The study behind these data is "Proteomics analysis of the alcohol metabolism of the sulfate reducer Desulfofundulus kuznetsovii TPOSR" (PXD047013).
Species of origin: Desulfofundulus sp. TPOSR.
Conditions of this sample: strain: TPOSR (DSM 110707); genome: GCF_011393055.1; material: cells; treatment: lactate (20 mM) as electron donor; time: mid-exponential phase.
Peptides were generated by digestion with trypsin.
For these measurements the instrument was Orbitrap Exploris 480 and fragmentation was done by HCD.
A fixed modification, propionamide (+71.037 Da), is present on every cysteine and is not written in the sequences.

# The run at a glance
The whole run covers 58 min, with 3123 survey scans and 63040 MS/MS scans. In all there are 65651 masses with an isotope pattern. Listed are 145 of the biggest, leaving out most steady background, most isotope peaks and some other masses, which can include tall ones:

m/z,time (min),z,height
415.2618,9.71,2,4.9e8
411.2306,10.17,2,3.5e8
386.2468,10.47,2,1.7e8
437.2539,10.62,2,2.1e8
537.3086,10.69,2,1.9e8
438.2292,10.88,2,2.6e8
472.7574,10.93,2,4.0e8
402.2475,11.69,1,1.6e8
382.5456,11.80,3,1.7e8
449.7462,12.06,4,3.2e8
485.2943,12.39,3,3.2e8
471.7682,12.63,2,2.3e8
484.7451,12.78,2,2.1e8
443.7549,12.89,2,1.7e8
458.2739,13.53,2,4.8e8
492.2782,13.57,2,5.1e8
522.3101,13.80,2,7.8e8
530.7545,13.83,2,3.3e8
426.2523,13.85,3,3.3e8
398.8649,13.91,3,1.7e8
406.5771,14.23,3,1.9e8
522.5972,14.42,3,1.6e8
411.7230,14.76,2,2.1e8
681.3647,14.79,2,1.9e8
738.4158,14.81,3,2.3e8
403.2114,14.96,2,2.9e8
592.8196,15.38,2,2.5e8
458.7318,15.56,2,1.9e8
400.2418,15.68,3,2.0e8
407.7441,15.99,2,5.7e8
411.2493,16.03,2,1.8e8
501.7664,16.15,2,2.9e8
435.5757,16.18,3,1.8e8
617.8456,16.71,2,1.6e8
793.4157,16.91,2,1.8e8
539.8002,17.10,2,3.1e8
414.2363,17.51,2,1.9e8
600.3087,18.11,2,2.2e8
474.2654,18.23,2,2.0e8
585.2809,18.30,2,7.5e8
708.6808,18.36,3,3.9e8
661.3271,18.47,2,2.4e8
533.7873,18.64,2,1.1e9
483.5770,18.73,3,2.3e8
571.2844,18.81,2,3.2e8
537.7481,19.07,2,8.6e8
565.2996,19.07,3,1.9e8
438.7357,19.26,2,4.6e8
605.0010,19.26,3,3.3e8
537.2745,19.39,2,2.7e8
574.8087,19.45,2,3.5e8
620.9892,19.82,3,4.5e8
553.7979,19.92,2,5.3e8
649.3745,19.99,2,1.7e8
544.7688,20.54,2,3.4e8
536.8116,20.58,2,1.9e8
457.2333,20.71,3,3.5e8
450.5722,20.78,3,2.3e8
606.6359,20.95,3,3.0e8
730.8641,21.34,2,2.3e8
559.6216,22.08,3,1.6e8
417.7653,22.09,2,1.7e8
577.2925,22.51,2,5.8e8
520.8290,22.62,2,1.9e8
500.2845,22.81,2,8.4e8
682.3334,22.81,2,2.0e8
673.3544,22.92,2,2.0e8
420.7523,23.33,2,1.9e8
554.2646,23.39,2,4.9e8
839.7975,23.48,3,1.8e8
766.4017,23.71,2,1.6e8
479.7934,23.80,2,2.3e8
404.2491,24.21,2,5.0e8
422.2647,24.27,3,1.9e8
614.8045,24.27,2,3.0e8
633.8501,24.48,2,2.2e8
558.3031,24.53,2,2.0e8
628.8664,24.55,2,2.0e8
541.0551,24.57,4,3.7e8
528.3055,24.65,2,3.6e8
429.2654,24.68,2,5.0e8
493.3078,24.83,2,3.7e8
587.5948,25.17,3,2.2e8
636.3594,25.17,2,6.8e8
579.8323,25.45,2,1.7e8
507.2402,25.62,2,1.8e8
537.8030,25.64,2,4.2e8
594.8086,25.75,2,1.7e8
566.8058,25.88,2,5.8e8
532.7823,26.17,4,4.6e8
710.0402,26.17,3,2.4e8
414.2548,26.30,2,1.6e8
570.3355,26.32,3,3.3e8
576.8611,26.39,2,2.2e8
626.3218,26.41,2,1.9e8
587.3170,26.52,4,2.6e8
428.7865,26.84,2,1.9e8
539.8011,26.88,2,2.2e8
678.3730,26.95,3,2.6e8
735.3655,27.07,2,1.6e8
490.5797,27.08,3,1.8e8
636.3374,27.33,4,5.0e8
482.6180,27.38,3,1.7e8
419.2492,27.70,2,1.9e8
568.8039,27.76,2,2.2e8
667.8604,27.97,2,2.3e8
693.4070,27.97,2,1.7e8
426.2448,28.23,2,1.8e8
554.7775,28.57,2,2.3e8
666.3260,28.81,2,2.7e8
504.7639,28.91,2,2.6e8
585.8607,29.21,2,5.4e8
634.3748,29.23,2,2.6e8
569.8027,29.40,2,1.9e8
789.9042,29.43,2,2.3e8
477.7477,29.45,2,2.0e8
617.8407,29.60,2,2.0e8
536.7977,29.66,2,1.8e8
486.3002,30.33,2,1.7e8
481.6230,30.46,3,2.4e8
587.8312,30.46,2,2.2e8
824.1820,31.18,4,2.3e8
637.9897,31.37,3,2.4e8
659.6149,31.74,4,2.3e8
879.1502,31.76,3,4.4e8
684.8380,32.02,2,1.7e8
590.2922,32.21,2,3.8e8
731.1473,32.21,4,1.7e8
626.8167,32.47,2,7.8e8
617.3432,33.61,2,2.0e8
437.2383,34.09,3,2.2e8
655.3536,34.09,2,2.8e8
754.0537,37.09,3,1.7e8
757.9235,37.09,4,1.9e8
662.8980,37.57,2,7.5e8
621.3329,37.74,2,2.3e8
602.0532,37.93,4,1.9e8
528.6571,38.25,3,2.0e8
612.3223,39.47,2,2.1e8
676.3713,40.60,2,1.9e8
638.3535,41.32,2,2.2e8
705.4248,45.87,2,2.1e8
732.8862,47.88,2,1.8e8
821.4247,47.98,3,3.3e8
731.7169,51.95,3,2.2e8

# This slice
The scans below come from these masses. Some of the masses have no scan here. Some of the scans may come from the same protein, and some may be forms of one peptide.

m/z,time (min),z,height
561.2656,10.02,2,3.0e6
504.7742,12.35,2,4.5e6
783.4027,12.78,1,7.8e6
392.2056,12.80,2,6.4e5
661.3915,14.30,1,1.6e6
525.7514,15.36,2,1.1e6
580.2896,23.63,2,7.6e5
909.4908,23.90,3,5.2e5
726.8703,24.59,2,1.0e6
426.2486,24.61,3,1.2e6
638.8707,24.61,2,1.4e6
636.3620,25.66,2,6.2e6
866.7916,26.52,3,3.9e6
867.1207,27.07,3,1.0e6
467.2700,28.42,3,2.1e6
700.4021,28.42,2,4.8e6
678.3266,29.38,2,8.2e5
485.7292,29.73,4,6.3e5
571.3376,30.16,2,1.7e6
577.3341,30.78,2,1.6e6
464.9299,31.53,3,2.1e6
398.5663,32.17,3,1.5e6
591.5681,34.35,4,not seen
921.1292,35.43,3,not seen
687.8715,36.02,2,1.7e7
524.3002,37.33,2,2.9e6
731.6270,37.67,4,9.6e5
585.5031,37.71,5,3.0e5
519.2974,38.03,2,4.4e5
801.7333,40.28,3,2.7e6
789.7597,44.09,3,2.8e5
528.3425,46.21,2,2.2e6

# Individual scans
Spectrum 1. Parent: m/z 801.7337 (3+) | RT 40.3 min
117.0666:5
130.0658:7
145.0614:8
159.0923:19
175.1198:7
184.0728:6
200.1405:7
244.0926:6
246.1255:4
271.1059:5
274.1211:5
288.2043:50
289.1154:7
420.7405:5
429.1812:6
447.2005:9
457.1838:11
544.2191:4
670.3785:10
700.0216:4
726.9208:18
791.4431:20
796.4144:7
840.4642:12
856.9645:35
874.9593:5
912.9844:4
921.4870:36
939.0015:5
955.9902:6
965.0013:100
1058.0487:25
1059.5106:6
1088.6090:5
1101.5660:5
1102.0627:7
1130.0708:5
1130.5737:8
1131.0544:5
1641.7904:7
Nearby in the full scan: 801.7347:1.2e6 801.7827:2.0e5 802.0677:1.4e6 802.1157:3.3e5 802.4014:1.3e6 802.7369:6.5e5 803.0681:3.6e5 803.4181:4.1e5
Plausible peptides:
- GSGSWSEMELQQLLSRPNDLR - 0.99
Ion assignments:
965.0013	y16 2+
288.2043	y2
921.4870	y15 2+
856.9645	y14 2+
1058.0487	y17 2+
791.4431	y13 2+
159.0923	immonium W
726.9208	y12 2+
457.1838	b5-H2O
670.3785	y11 2+
145.0614	b2
1130.5737	y19 2+ isotope
175.1198	y1
289.1154	b4
1102.0627	y18 2+ isotope
955.9902	y16-H2O 2+
184.0728	b3-H2O
271.1059	b4-H2O
1130.0708	y19 2+
274.1211	internal SW
117.0666	a2
1101.5660	y18 2+
544.2191	b6-H2O
246.1255	internal SW-CO

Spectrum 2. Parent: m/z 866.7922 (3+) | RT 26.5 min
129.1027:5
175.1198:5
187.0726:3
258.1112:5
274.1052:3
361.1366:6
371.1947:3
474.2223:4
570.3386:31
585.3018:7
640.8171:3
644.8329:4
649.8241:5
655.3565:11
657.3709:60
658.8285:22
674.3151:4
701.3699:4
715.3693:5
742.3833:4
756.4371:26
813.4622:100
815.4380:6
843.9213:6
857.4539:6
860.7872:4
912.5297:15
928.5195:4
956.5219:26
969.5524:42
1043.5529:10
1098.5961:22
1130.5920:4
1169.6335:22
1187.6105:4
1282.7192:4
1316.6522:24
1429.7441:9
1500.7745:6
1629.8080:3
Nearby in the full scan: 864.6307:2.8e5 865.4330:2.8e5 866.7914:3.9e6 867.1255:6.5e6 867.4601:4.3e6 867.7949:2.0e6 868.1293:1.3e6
Plausible peptides:
- LDRNGVTTVSSGEIAEGVGVSPAQVR - 0.99
Ion assignments:
813.4622	y8
657.3709	y6
969.5524	y10
570.3386	y5
756.4371	y7
956.5219	b9
1316.6522	b13
1098.5961	y11
1169.6335	y12
658.8285	b13 2+
912.5297	y9
655.3565	b6
1043.5529	b10
1429.7441	b14
585.3018	b12-H2O 2+
857.4539	b8
843.9213	b17 2+
1500.7745	b15
361.1366	internal SSGE
258.1112	internal AEG
715.3693	b14 2+
649.8241	b13-H2O 2+
175.1198	y1
860.7872	parent-H2O 3+
1282.7192	y13
1130.5920	b11
928.5195	a9
1187.6105	b12
742.3833	b15-NH3 2+
1629.8080	b16
274.1052	internal SGE
187.0726	internal GE
371.1947	internal GEIA

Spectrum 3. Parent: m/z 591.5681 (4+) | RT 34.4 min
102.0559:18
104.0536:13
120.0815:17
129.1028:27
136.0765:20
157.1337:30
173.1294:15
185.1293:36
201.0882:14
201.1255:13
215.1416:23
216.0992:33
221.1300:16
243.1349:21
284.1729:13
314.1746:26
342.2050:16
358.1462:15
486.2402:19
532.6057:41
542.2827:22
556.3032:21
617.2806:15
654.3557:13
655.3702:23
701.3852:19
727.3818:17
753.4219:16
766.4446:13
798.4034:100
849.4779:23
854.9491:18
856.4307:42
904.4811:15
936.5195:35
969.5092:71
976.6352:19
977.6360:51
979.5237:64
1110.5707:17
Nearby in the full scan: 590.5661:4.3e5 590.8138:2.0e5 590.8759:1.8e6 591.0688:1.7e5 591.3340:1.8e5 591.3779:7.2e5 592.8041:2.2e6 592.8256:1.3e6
Plausible peptides:
- IAELEVLPMEKMPEVIQEHK - 0.99
Ion assignments:
798.4034	y13 2+
979.5237	y8
532.6057	y13 3+
185.1293	b2
157.1337	a2
129.1028	y1-H2O
314.1746	b3
215.1416	internal EL-CO
655.3702	b6
243.1349	internal EL
556.3032	b5
486.2402	internal PMEK
854.9491	y14 2+
102.0559	immonium E
1110.5707	y9
342.2050	internal LEV
753.4219	y6
617.2806	internal PMEKM
904.4811	y15 2+
358.1462	internal PME
201.0882	internal AE
284.1729	y2
654.3557	y5
104.0536	immonium M

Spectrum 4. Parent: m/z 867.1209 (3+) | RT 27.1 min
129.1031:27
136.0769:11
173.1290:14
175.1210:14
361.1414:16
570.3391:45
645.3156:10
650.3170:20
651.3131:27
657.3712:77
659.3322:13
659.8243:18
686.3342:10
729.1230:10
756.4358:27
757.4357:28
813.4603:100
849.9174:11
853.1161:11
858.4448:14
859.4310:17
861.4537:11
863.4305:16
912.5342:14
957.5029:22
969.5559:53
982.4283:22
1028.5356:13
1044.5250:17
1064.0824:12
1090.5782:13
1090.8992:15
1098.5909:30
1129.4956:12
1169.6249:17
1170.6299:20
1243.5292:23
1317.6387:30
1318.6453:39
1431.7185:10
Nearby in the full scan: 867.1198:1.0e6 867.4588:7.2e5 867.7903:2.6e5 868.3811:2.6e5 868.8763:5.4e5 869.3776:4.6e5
Against scan 2, this peptide measures about 0.99 Da heavier. Recurring here: that scan's y5, y6, y7, y8, y9, y10, y11 and y12. Moved by the same mass, divided by the ion's charge: scan 2's b8 to 858.4448, b9 to 957.5029, b10 to 1044.5250, b13 to 1317.6387, b13 2+ to 659.3322.
Plausible peptides:
- LDRN(+0.98)GVTTVSSGEIAEGVGVSPAQVR - 0.90
Ion assignments:
813.4603	y8
657.3712	y6
969.5559	y10
570.3391	y5
1318.6453	b13 isotope
1098.5909	y11
1317.6387	b13
756.4358	y7
957.5029	b9
650.3170	b13-H2O 2+
1170.6299	y12 isotope
1169.6249	y12
1044.5250	b10
858.4448	b8
912.5342	y9
175.1210	y1
659.3322	b13 2+
861.4537	parent-NH3 3+

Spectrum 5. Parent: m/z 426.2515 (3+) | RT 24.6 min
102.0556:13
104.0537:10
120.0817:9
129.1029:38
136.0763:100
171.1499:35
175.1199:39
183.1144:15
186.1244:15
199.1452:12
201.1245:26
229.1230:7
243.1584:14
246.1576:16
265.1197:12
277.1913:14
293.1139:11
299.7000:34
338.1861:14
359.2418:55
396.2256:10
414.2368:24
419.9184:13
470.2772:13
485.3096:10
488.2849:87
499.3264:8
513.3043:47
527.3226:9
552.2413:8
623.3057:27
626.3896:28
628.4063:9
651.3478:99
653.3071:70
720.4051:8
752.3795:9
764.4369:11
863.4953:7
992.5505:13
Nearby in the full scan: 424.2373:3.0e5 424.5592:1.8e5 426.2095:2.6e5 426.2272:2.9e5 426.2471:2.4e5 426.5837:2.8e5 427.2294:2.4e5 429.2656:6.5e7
Plausible peptides:
- VGKEVIYELAR - 0.90
Ion assignments:
136.0763	immonium Y
651.3478	y5
488.2849	y4
359.2418	y3
513.3043	b5
175.1199	y1
129.1029	a2
626.3896	b6
414.2368	b4
246.1576	y2
186.1244	internal GK
102.0556	immonium E
470.2772	y4-H2O
992.5505	y8
265.1197	internal YE-CO
764.4369	y6
293.1139	internal YE
485.3096	a5
396.2256	b4-H2O
863.4953	y7

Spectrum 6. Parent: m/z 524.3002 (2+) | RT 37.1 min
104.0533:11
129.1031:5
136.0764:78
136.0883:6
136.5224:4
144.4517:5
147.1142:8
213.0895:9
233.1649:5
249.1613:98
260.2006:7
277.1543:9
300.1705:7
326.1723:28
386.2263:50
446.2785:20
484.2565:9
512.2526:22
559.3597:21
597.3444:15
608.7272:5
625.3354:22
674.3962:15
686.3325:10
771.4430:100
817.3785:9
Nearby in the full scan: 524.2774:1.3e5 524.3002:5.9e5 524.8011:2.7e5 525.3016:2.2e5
Plausible peptides:
- YIPDIWLK - 0.99
Ion assignments:
771.4430	y6
249.1613	a2
136.0764	immonium Y
386.2263	y6 2+
326.1723	internal IPD
512.2526	internal PDIW
625.3354	internal PDIWL
559.3597	y4
446.2785	y3
674.3962	y5
213.0895	internal PD
277.1543	b2
147.1142	y1
300.1705	internal IW
260.2006	y2
129.1031	y1-H2O

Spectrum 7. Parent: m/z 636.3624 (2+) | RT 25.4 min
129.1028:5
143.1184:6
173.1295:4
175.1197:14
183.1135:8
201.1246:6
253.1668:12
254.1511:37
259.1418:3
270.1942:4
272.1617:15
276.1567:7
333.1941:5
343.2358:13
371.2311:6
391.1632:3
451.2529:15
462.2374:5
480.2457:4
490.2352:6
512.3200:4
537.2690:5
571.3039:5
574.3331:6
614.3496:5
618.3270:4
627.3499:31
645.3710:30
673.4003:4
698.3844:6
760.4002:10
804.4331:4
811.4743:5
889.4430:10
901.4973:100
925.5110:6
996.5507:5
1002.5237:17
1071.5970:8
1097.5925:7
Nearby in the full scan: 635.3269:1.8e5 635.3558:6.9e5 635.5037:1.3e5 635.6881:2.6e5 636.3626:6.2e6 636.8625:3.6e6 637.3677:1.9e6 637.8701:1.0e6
Plausible peptides:
- VTAVPMVQVATR - 0.99
Ion assignments:
901.4973	y8
254.1511	b3-H2O
627.3499	parent-H2O 2+
451.2529	y8 2+
272.1617	b3
175.1197	y1
343.2358	a4
1071.5970	y10
183.1135	b2-H2O
1097.5925	b11
698.3844	b7
201.1246	b2
574.3331	y5
925.5110	b9
371.2311	b4
996.5507	b10
673.4003	y6
173.1295	a2
804.4331	y7
259.1418	y2-NH3
Apparently also in the isolation window: LRIEDALNATR/2 at m/z 636.36, with b2 270.1942, b4 512.3200, y6 645.3710, y7 760.4002, b7 811.4743, y8 889.4430, y9 1002.5237

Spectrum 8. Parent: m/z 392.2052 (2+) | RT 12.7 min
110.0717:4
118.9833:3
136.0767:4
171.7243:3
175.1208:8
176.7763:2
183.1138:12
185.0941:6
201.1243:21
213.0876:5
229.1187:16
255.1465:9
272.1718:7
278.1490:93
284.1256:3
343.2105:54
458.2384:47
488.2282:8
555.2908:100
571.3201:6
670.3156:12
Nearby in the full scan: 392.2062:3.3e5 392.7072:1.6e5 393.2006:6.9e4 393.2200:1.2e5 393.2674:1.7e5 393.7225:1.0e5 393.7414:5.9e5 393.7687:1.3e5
Plausible peptides:
- IDPDAPR - 0.99
Ion assignments:
555.2908	y5
278.1490	y5 2+
343.2105	y3
458.2384	y4
201.1243	a2
229.1187	b2
670.3156	y6
255.1465	y2-NH3
175.1208	y1
272.1718	y2
185.0941	internal DP-CO
213.0876	internal DP
284.1256	internal PDA

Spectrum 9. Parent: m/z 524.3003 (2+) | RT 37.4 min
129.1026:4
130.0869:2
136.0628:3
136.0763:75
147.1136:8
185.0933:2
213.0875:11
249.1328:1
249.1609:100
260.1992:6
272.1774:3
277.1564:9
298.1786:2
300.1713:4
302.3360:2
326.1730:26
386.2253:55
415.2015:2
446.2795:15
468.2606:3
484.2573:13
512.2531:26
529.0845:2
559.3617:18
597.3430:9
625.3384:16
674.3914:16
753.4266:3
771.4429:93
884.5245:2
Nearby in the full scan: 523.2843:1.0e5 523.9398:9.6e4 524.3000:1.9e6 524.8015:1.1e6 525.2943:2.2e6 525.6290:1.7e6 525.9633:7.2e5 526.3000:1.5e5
The same precursor as scan 6 and at about the same time. The peaks in common include that scan's b2, y1, y2, y3, y4, y5, y6 and y6 2+.
Plausible peptides:
- YIPDIWLK - 0.99
Ion assignments:
249.1609	a2
771.4429	y6
136.0763	immonium Y
386.2253	y6 2+
326.1730	internal IPD
512.2531	internal PDIW
559.3617	y4
625.3384	internal PDIWL
674.3914	y5
446.2795	y3
213.0875	internal PD
277.1564	b2
147.1136	y1
260.1992	y2
129.1026	y1-H2O
300.1713	internal IW
272.1774	internal IW-CO
753.4266	y6-H2O
185.0933	internal PD-CO
130.0869	y1-NH3
884.5245	y7
415.2015	internal DIW

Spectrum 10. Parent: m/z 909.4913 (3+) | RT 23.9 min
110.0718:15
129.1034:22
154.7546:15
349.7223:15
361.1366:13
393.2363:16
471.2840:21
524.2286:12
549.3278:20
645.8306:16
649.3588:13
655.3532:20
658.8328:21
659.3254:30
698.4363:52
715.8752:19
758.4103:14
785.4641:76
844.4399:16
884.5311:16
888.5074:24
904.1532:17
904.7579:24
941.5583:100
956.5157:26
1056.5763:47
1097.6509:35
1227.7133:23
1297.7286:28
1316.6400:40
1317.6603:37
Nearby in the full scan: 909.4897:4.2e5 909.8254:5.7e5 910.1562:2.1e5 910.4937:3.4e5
Compared with scan 2, this peptide measures about 128.10 Da heavier. Shared peaks include that scan's b6, b9, b13 and b13 2+. Moved by the same mass: that scan's y5 to 698.4363 (y6 here), y6 to 785.4641 (y7 here), y7 to 884.5311 (y8 here), y8 to 941.5583 (y9 here), y10 to 1097.6509 (y11 here).
Plausible peptides:
- LDRNGVTTVSSGEIAEGVGVSPAQVRK - 0.90
Ion assignments:
941.5583	y9
785.4641	y7
698.4363	y6
1316.6400	b13
1097.6509	y11
1297.7286	y13
956.5157	b9
129.1034	y1-H2O
471.2840	y9 2+
658.8328	b13 2+
549.3278	y11 2+
655.3532	b6
884.5311	y8
393.2363	y7 2+
349.7223	y6 2+
649.3588	y13 2+
361.1366	internal SSGE

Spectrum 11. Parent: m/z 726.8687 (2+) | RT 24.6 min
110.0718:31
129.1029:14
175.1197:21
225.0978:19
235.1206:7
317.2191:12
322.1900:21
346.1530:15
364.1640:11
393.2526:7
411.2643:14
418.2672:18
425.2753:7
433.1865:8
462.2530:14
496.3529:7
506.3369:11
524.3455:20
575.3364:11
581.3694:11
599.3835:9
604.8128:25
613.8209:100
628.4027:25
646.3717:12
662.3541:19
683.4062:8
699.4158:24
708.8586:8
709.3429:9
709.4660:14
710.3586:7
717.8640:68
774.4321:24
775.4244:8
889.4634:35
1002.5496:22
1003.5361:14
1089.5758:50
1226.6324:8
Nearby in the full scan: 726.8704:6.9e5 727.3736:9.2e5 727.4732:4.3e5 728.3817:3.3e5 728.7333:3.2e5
Plausible peptides:
- EPHSIDQALCIR - 0.99
Ion assignments:
613.8209	y10 2+
717.8640	parent-H2O 2+
1089.5758	y9
889.4634	y7
110.0718	immonium H
604.8128	y10-H2O 2+
774.4321	y6
1002.5496	y8
175.1197	y1
662.3541	y11 2+
225.0978	internal HS
346.1530	b3-H2O
462.2530	y3
646.3717	y5
364.1640	b3
575.3364	y4
1226.6324	y10
433.1865	b4-H2O
235.1206	internal PH

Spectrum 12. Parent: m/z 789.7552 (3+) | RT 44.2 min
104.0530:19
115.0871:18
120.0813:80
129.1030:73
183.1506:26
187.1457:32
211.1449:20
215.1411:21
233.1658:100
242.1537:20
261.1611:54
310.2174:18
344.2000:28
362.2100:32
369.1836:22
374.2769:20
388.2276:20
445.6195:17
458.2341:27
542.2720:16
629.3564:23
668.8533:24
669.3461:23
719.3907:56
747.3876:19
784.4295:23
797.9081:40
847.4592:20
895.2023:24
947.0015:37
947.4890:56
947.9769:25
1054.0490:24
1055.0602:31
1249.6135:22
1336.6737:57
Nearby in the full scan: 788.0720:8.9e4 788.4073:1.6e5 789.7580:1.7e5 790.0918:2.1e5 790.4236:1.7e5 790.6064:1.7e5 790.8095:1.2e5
Plausible peptides: no confident match

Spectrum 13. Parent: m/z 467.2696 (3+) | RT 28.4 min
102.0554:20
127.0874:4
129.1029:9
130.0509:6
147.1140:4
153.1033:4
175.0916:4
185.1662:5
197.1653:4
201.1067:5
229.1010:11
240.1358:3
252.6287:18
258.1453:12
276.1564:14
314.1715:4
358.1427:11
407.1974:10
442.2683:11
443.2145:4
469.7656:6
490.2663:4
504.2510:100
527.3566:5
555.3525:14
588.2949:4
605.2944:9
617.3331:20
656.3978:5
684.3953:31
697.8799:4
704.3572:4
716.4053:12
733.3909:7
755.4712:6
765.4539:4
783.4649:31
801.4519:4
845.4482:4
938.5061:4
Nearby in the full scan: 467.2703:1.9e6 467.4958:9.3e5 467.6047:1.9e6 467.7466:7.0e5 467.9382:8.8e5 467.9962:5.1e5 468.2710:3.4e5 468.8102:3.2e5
Plausible peptides:
- KIAELEVLPMEK - 0.99
Ion assignments:
504.2510	y4
684.3953	b6
783.4649	b7
617.3331	y5
102.0554	immonium E
252.6287	y4 2+
555.3525	b5
276.1564	y2
258.1453	y2-H2O
716.4053	y6
442.2683	b4
358.1427	internal PME
229.1010	internal PM
407.1974	y3
129.1029	y1-H2O
755.4712	a7
201.1067	internal PM-CO
656.3978	a6
527.3566	a5
845.4482	y7
147.1140	y1
765.4539	b7-H2O
443.2145	internal AELE
314.1715	internal IAE

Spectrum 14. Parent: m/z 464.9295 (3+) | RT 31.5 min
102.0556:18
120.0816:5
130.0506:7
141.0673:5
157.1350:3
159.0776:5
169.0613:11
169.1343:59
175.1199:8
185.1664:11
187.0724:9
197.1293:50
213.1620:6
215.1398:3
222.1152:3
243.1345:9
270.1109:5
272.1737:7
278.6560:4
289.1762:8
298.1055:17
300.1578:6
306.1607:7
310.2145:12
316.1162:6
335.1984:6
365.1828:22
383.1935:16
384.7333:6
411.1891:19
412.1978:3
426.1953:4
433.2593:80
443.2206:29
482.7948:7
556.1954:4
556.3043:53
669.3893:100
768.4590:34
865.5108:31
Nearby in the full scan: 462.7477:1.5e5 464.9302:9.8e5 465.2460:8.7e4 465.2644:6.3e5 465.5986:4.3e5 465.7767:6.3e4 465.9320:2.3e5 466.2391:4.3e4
Plausible peptides:
- EGELVPVIIHMR - 0.99
Ion assignments:
669.3893	y5
433.2593	y7 2+
169.1343	internal VP-CO
556.3043	y4
197.1293	internal VP
768.4590	y6
865.5108	y7
443.2206	y3
411.1891	b4-H2O
102.0556	a1
298.1055	b3-H2O
310.2145	internal LVP
169.0613	b2-H2O
185.1664	internal LV-CO
243.1345	internal EL
187.0724	b2
175.1199	y1
482.7948	y8 2+
306.1607	y2
335.1984	y5 2+
384.7333	y6 2+
300.1578	internal GEL
316.1162	b3
213.1620	internal LV
159.0776	a2
278.6560	y4 2+
426.1953	y3-NH3
222.1152	y3 2+
215.1398	internal EL-CO

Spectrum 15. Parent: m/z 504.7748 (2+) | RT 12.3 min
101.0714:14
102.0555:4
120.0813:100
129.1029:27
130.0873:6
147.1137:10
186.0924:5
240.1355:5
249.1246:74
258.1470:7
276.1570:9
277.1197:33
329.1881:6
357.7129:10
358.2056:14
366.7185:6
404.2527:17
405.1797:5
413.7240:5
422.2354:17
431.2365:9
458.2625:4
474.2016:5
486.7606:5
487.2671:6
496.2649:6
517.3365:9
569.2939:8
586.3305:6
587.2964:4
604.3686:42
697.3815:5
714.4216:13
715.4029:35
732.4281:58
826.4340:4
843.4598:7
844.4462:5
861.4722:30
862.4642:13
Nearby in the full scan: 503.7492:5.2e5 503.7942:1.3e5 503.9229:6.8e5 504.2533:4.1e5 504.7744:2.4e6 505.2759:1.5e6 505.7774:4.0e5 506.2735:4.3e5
Plausible peptides:
- FEQSIKEK - 0.99
Ion assignments:
120.0813	immonium F
249.1246	a2
732.4281	y6
604.3686	y5
715.4029	y6-NH3
277.1197	b2
861.4722	y7
129.1029	y1-H2O
404.2527	y3
422.2354	y7-H2O 2+
358.2056	y6-NH3 2+
101.0714	immonium Q
714.4216	y6-H2O
357.7129	y6-H2O 2+
147.1137	y1
431.2365	y7 2+
517.3365	y4
276.1570	y2
843.4598	y7-H2O
258.1470	y2-H2O
366.7185	y6 2+
130.0873	y1-NH3
496.2649	parent-NH3 2+
844.4462	y7-NH3
405.1797	b3
474.2016	b4-H2O
102.0555	immonium E
458.2625	internal SIKE

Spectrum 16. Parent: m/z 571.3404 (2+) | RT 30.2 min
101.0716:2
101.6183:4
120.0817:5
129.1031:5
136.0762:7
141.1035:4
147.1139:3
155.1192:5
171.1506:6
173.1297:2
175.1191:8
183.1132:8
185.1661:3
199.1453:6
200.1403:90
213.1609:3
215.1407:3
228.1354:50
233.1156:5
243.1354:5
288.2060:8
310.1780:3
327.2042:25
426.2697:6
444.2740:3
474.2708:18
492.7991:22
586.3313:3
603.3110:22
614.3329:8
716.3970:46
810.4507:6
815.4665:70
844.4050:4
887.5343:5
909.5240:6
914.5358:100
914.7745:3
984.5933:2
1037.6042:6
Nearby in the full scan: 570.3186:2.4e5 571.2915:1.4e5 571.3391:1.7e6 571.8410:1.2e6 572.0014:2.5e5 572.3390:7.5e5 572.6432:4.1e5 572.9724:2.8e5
Plausible peptides:
- NIVVLEGELR - 0.90
Ion assignments:
914.5358	y8
200.1403	a2
815.4665	y7
228.1354	b2
716.3970	y6
327.2042	b3
603.3110	y5
474.2708	y4
288.2060	y2
175.1191	y1
426.2697	b4
199.1453	internal VV
171.1506	internal VV-CO
243.1354	internal LE
215.1407	internal LE-CO
185.1661	internal IV-CO
310.1780	b3-NH3
213.1609	internal IV

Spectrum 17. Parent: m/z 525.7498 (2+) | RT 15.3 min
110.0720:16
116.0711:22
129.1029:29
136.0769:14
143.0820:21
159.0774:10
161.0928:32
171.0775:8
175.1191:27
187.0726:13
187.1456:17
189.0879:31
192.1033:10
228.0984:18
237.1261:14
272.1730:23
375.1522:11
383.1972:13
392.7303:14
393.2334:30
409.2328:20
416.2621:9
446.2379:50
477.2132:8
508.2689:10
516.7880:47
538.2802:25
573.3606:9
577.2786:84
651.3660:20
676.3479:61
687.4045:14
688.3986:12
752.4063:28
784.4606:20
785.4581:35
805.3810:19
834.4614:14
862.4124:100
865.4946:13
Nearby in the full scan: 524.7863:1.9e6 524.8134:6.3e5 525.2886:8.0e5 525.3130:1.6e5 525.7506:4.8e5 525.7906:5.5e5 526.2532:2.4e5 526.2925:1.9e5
Plausible peptides:
- STGEVMGVDR - 0.99
Ion assignments:
862.4124	y8
577.2786	y5
676.3479	y6
446.2379	y4
161.0928	a2
189.0879	b2
175.1191	y1
228.0984	b3-H2O
187.0726	internal GE
375.1522	b4
159.0774	internal TG
171.0775	b2-H2O

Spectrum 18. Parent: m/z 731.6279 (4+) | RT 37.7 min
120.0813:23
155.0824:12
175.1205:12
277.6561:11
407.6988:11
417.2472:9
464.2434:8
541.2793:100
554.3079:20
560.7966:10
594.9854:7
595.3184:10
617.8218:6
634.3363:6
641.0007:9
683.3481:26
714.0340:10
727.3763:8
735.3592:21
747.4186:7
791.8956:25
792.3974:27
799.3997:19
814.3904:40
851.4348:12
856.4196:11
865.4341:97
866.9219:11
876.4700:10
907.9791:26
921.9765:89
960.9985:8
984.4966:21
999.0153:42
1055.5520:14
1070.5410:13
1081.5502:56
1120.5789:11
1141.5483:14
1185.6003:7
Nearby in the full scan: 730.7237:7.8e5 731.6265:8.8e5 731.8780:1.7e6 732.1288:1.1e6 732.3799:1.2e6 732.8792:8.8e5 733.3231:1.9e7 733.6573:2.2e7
Plausible peptides:
- GREVEIDGIGDGRDIFIPGIMEHIER - 0.99
Ion assignments:
541.2793	y9 2+
865.4341	b16 2+
921.9765	b17 2+
1081.5502	y9
999.0153	b19 2+
814.3904	y6
792.3974	b15 2+ isotope
683.3481	y5
791.8956	b15 2+
120.0813	immonium F
984.4966	y8
735.3592	b14 2+
554.3079	y4
799.3997	b7
1141.5483	b11
1055.5520	b20 2+
155.0824	internal PG
175.1205	y1
407.6988	y6 2+
277.6561	y4 2+
856.4196	b8
595.3184	y15 3+ isotope
417.2472	y3
727.3763	parent-NH3 4+
464.2434	y7 2+
1185.6003	b22 2+
594.9854	y15 3+

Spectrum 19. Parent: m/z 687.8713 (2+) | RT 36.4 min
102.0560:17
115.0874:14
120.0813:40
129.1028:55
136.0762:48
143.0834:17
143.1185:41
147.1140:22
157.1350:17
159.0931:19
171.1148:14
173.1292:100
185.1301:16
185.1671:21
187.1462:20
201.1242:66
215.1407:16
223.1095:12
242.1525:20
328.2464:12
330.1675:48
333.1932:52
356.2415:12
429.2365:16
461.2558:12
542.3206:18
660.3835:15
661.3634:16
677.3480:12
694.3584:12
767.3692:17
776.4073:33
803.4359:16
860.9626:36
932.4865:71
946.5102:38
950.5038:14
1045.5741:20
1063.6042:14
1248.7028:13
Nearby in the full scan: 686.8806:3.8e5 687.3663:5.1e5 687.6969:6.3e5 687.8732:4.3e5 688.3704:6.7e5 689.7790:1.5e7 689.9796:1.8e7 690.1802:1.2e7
Plausible peptides:
- SLEIGVDSLQWK - 0.99
Ion assignments:
173.1292	a2
932.4865	y8
201.1242	b2
129.1028	y1-H2O
333.1932	y2
330.1675	b3
143.1185	internal IG-CO
147.1140	y1
1045.5741	y9
242.1525	internal LQ
159.0931	immonium W
102.0560	immonium E
429.2365	y7-H2O 2+
661.3634	y5
171.1148	internal IG
461.2558	y3

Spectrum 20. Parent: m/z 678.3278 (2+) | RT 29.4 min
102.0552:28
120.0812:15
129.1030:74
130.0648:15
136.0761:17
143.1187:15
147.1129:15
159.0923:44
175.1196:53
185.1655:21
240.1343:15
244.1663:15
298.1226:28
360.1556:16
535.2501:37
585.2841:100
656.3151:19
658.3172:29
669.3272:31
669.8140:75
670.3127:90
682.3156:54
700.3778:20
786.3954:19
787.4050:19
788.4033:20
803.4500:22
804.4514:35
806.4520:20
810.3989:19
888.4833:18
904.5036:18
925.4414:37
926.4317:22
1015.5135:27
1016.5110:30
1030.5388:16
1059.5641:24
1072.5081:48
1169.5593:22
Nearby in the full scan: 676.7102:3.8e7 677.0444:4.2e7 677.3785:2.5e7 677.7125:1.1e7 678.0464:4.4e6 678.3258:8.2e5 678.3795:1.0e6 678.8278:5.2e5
Plausible peptides:
- WPFDKFSSADR - 0.99
Ion assignments:
585.2841	y10 2+
670.3127	parent-NH3 2+ isotope
669.8140	parent-NH3 2+
682.3156	y6
175.1196	y1
1072.5081	y9
159.0923	immonium W
535.2501	y5
925.4414	y8
1169.5593	y10
656.3151	b5-H2O
360.1556	internal PFD
120.0812	immonium F

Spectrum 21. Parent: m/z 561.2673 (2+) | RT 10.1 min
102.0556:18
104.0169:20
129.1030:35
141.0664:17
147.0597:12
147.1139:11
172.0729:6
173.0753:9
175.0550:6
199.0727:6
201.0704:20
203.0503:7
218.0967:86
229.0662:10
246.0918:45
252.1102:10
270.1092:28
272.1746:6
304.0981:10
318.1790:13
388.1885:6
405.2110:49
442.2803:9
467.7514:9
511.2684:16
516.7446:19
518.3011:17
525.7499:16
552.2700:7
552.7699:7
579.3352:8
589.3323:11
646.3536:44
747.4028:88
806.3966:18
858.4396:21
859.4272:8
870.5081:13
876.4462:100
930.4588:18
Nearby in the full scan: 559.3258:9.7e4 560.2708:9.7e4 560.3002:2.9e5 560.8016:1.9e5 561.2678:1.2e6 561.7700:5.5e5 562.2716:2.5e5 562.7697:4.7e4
Plausible peptides:
- ACETGAISGNK - 0.99
Ion assignments:
876.4462	y9
747.4028	y8
218.0967	a2
405.2110	y4
246.0918	b2
646.3536	y7
129.1030	y1-H2O
858.4396	y9-H2O
516.7446	y10-H2O 2+
102.0556	immonium E
518.3011	y5
525.7499	y10 2+
318.1790	y3
589.3323	y6
147.1139	y1
304.0981	internal CE
859.4272	y9-NH3
388.1885	y4-NH3
172.0729	internal GN

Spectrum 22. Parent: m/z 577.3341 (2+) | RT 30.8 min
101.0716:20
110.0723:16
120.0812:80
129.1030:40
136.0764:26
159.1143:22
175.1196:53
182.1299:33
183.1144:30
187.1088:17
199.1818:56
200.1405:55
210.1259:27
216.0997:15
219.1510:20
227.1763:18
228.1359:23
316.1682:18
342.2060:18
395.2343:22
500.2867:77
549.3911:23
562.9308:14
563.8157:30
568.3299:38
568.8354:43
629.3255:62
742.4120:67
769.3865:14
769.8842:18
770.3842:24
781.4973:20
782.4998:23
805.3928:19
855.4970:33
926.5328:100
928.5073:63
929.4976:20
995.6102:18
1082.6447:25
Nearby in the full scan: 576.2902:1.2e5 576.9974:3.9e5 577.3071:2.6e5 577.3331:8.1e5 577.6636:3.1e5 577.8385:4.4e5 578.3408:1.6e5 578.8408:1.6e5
Plausible peptides:
- QVALLEPLDR - 0.99
Ion assignments:
926.5328	y8
500.2867	y4
742.4120	y6
629.3255	y5
199.1818	internal LL-CO
200.1405	a2
175.1196	y1
568.8354	parent-H2O 2+ isotope
568.3299	parent-H2O 2+
855.4970	y7
210.1259	b2-H2O
228.1359	b2
395.2343	b4-NH3
101.0716	a1
227.1763	internal LL

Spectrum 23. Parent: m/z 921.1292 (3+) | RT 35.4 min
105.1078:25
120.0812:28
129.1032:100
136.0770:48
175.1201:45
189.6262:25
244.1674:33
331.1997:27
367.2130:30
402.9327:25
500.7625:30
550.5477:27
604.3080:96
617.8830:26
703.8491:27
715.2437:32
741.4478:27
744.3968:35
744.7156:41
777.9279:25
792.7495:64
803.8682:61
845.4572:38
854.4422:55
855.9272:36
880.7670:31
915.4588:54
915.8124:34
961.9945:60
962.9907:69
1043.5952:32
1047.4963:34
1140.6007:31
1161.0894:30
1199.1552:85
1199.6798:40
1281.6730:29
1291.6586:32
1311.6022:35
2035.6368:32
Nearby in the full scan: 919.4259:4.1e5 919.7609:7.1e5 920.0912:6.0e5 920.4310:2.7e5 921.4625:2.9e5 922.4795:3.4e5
Plausible peptides: not identified

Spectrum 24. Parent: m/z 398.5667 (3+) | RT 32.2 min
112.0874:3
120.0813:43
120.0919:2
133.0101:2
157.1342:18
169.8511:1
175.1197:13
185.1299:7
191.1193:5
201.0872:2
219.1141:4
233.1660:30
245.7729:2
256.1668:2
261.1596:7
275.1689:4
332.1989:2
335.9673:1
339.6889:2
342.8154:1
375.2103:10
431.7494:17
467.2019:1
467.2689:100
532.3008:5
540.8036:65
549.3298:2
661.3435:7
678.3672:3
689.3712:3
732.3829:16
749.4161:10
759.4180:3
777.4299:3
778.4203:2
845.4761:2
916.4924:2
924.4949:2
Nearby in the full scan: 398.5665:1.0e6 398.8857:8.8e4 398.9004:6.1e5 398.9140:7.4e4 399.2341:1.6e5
Plausible peptides:
- LFAIAEAFRR - 0.99
Ion assignments:
467.2689	y8 2+
540.8036	y9 2+
120.0813	immonium F
233.1660	a2
157.1342	internal AI-CO
431.7494	y7 2+
732.3829	y6-NH3
175.1197	y1
375.2103	y6 2+
749.4161	y6
185.1299	internal AI
661.3435	y5-NH3
261.1596	b2
191.1193	internal FA-CO
532.3008	y4-NH3
275.1689	y4 2+
219.1141	internal FA
678.3672	y5
112.0874	immonium R-NH3
332.1989	b3
549.3298	y4
916.4924	y8-NH3
201.0872	internal AE
339.6889	y5 2+
256.1668	internal AIA
845.4761	y7-NH3

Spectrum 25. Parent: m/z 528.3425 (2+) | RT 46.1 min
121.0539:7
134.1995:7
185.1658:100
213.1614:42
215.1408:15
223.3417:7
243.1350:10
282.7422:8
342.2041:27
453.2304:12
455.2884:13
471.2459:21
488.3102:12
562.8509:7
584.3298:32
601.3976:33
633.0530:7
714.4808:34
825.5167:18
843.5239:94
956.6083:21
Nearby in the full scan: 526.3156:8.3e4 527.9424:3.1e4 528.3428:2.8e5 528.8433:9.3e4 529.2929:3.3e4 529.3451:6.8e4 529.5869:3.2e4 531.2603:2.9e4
Plausible peptides:
- VLEILDLIK - 0.99
Ion assignments:
185.1658	a2
843.5239	y7
213.1614	b2
714.4808	y6
601.3976	y5
342.2041	b3
956.6083	y8
471.2459	internal EILD
825.5167	y7-H2O
215.1408	internal LE-CO
455.2884	b4
488.3102	y4
243.1350	internal LE

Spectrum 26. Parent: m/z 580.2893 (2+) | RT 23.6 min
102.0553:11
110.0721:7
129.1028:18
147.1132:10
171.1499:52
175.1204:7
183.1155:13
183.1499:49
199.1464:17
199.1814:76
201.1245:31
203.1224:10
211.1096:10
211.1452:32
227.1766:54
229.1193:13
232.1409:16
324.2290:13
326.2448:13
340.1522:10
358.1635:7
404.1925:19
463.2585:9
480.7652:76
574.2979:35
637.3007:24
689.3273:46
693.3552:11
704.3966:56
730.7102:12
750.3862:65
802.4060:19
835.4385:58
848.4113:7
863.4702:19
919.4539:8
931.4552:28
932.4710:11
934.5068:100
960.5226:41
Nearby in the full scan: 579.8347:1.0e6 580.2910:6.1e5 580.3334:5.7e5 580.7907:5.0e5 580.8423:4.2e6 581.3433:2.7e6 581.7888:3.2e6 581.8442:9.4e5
Plausible peptides:
- EVEIDGIGDGR - 0.99
Ion assignments:
689.3273	y7
574.2979	y6
201.1245	a2
931.4552	y9
802.4060	y8
404.1925	y4
232.1409	y2
229.1193	b2
102.0553	a1
211.1096	b2-H2O
340.1522	b3-H2O
175.1204	y1
358.1635	b3
Apparently also in the isolation window: IIVMGSTQAIK/2 at m/z 580.84, with y1 147.1132, b2 227.1766, b3 326.2448, y7 704.3966, y8 835.4385, y9 934.5068

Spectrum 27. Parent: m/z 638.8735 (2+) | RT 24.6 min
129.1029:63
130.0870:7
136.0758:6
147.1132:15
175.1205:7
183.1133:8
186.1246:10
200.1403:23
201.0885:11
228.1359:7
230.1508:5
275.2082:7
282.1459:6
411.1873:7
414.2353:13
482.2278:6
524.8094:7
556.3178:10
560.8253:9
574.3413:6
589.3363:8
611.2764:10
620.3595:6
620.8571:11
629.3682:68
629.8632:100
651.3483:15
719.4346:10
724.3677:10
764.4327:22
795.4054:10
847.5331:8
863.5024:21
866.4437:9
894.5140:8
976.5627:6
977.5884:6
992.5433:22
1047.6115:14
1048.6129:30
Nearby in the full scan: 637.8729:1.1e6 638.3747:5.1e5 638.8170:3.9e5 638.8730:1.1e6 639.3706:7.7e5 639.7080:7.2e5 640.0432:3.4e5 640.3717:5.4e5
The same neutral mass as scan 5, in a different charge state and at about the same time. The peaks in common include that scan's b4, y1, y5, y6, y7 and y8.
Plausible peptides:
- VGKEVIYELAR - 0.90
Ion assignments:
629.8632	parent-H2O 2+
129.1029	a2
992.5433	y8
764.4327	y6
863.5024	y7
651.3483	y5
414.2353	b4
186.1246	internal GK
560.8253	y9 2+
589.3363	y10 2+
175.1205	y1
136.0758	immonium Y

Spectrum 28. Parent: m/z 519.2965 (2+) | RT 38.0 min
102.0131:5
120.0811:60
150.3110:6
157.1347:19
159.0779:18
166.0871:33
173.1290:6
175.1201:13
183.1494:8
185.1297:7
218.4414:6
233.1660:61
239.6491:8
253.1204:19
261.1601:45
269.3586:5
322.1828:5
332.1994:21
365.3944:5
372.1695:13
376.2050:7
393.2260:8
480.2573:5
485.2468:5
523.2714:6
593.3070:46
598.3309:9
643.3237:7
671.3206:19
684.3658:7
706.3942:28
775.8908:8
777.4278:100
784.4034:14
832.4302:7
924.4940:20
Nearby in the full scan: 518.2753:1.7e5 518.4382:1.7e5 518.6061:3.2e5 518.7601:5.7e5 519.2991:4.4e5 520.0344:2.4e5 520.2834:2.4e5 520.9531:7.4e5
Against scan 24, this peptide measures about 156.10 Da lighter. Recurring here: that scan's b2, b3 and y1. Moved by the same mass: scan 24's y4 to 393.2260 (y3 here), y6 to 593.3070 (y5 here).
Plausible peptides:
- LFAIAEAFR - 0.99
Ion assignments:
777.4278	y7
233.1660	a2
120.0811	immonium F
593.3070	y5
261.1601	b2
706.3942	y6
332.1994	b3
924.4940	y8
157.1347	internal AI-CO
253.1204	y4-NH3 2+
175.1201	y1
393.2260	y3
185.1297	internal AI
376.2050	y3-NH3
322.1828	y2

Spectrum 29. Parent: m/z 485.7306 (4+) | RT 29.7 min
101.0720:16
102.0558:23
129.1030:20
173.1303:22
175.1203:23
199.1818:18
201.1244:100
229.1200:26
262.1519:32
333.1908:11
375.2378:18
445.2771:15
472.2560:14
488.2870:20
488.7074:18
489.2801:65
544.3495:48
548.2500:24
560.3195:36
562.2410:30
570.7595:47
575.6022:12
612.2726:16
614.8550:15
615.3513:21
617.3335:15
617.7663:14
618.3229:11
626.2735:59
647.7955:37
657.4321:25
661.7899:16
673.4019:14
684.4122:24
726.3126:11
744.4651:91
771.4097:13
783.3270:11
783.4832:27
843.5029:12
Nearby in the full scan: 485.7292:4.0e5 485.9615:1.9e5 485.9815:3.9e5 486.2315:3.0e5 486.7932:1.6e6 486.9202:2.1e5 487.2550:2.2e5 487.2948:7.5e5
Plausible peptides: unassigned

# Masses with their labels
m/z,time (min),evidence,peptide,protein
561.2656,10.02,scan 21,ACETGAISGNK,4Fe-4S dicluster domain-containing protein (A0A1M6E8B1)
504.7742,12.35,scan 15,FEQSIKEK,Probable membrane transporter protein (A0A1M6AHI6)
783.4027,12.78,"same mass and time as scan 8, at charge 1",IDPDAPR,Probable membrane transporter protein (A0A1M6AHI6)
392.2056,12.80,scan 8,IDPDAPR,Probable membrane transporter protein (A0A1M6AHI6)
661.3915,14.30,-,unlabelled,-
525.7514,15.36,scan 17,STGEVMGVDR,carB
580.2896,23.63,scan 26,EVEIDGIGDGR,carB
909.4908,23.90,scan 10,LDRNGVTTVSSGEIAEGVGVSPAQVRK,rex
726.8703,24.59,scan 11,EPHSIDQALCIR,4Fe-4S dicluster domain-containing protein (A0A1M6E8B1)
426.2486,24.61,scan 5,VGKEVIYELAR,Bacillopeptidase F (A0A1M6LPT4)
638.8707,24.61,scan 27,VGKEVIYELAR,Bacillopeptidase F (A0A1M6LPT4)
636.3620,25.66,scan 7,VTAVPMVQVATR,carB
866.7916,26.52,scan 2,LDRNGVTTVSSGEIAEGVGVSPAQVR,rex
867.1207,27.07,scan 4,LDRN(+0.98)GVTTVSSGEIAEGVGVSPAQVR,rex
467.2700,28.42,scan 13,KIAELEVLPMEK,rex
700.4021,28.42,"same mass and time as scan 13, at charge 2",KIAELEVLPMEK,rex
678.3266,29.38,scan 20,WPFDKFSSADR,carB
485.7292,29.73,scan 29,unlabelled,-
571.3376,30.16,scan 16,NIVVLEGELR,carB
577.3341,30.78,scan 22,QVALLEPLDR,Uncharacterized protein (A0A1M6JSQ7)
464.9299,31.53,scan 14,EGELVPVIIHMR,Bacillopeptidase F (A0A1M6LPT4)
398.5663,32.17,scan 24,LFAIAEAFRR,carB
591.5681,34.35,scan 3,IAELEVLPMEKMPEVIQEHK,rex
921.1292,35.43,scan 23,unlabelled,-
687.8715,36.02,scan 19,SLEIGVDSLQWK,carB
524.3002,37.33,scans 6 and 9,YIPDIWLK,Probable membrane transporter protein (A0A1M6AHI6)
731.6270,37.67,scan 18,GREVEIDGIGDGRDIFIPGIMEHIER,carB
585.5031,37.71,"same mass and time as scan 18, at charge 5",GREVEIDGIGDGRDIFIPGIMEHIER,carB
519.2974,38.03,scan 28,LFAIAEAFR,carB
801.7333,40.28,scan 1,GSGSWSEMELQQLLSRPNDLR,carB
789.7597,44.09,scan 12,unlabelled,-
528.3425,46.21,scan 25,VLEILDLIK,ftsA

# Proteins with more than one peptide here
- Scans 1, 7, 16, 17, 18, 19, 20, 24, 26 and 28: 10 peptides of Carbamoyl phosphate synthase large chain (carB, A0A1M6J1Q2, Desulfofundulus thermosubterraneus). These scans cover residues 360-370, 399-441, 464-473, 752-777, 849-860 and 908-917 of its 1082 residues.
- Scans 2, 3, 4, 10 and 13: 4 peptides of Redox-sensing transcriptional repressor Rex (rex, A0A1M6L7M0, Desulfofundulus thermosubterraneus). These scans cover residues 24-50 and 125-145 of its 213 residues.
- Scans 5, 14 and 27: 2 peptides of Bacillopeptidase F (SAMN02745219_03208, A0A1M6LPT4, Desulfofundulus thermosubterraneus). These scans cover residues 75-86 and 159-169 of its 1304 residues.
- Scans 6, 8, 9 and 15: 3 peptides of Probable membrane transporter protein (SAMN02745219_00146, A0A1M6AHI6, Desulfofundulus thermosubterraneus). These scans cover residues 69-75, 239-246 and 369-376 of its 403 residues.
- Scans 11 and 21: 2 peptides of 4Fe-4S dicluster domain-containing protein (SAMN02745219_01141, A0A1M6E8B1, Desulfofundulus thermosubterraneus). These scans cover residues 58-68 and 70-81 of its 97 residues.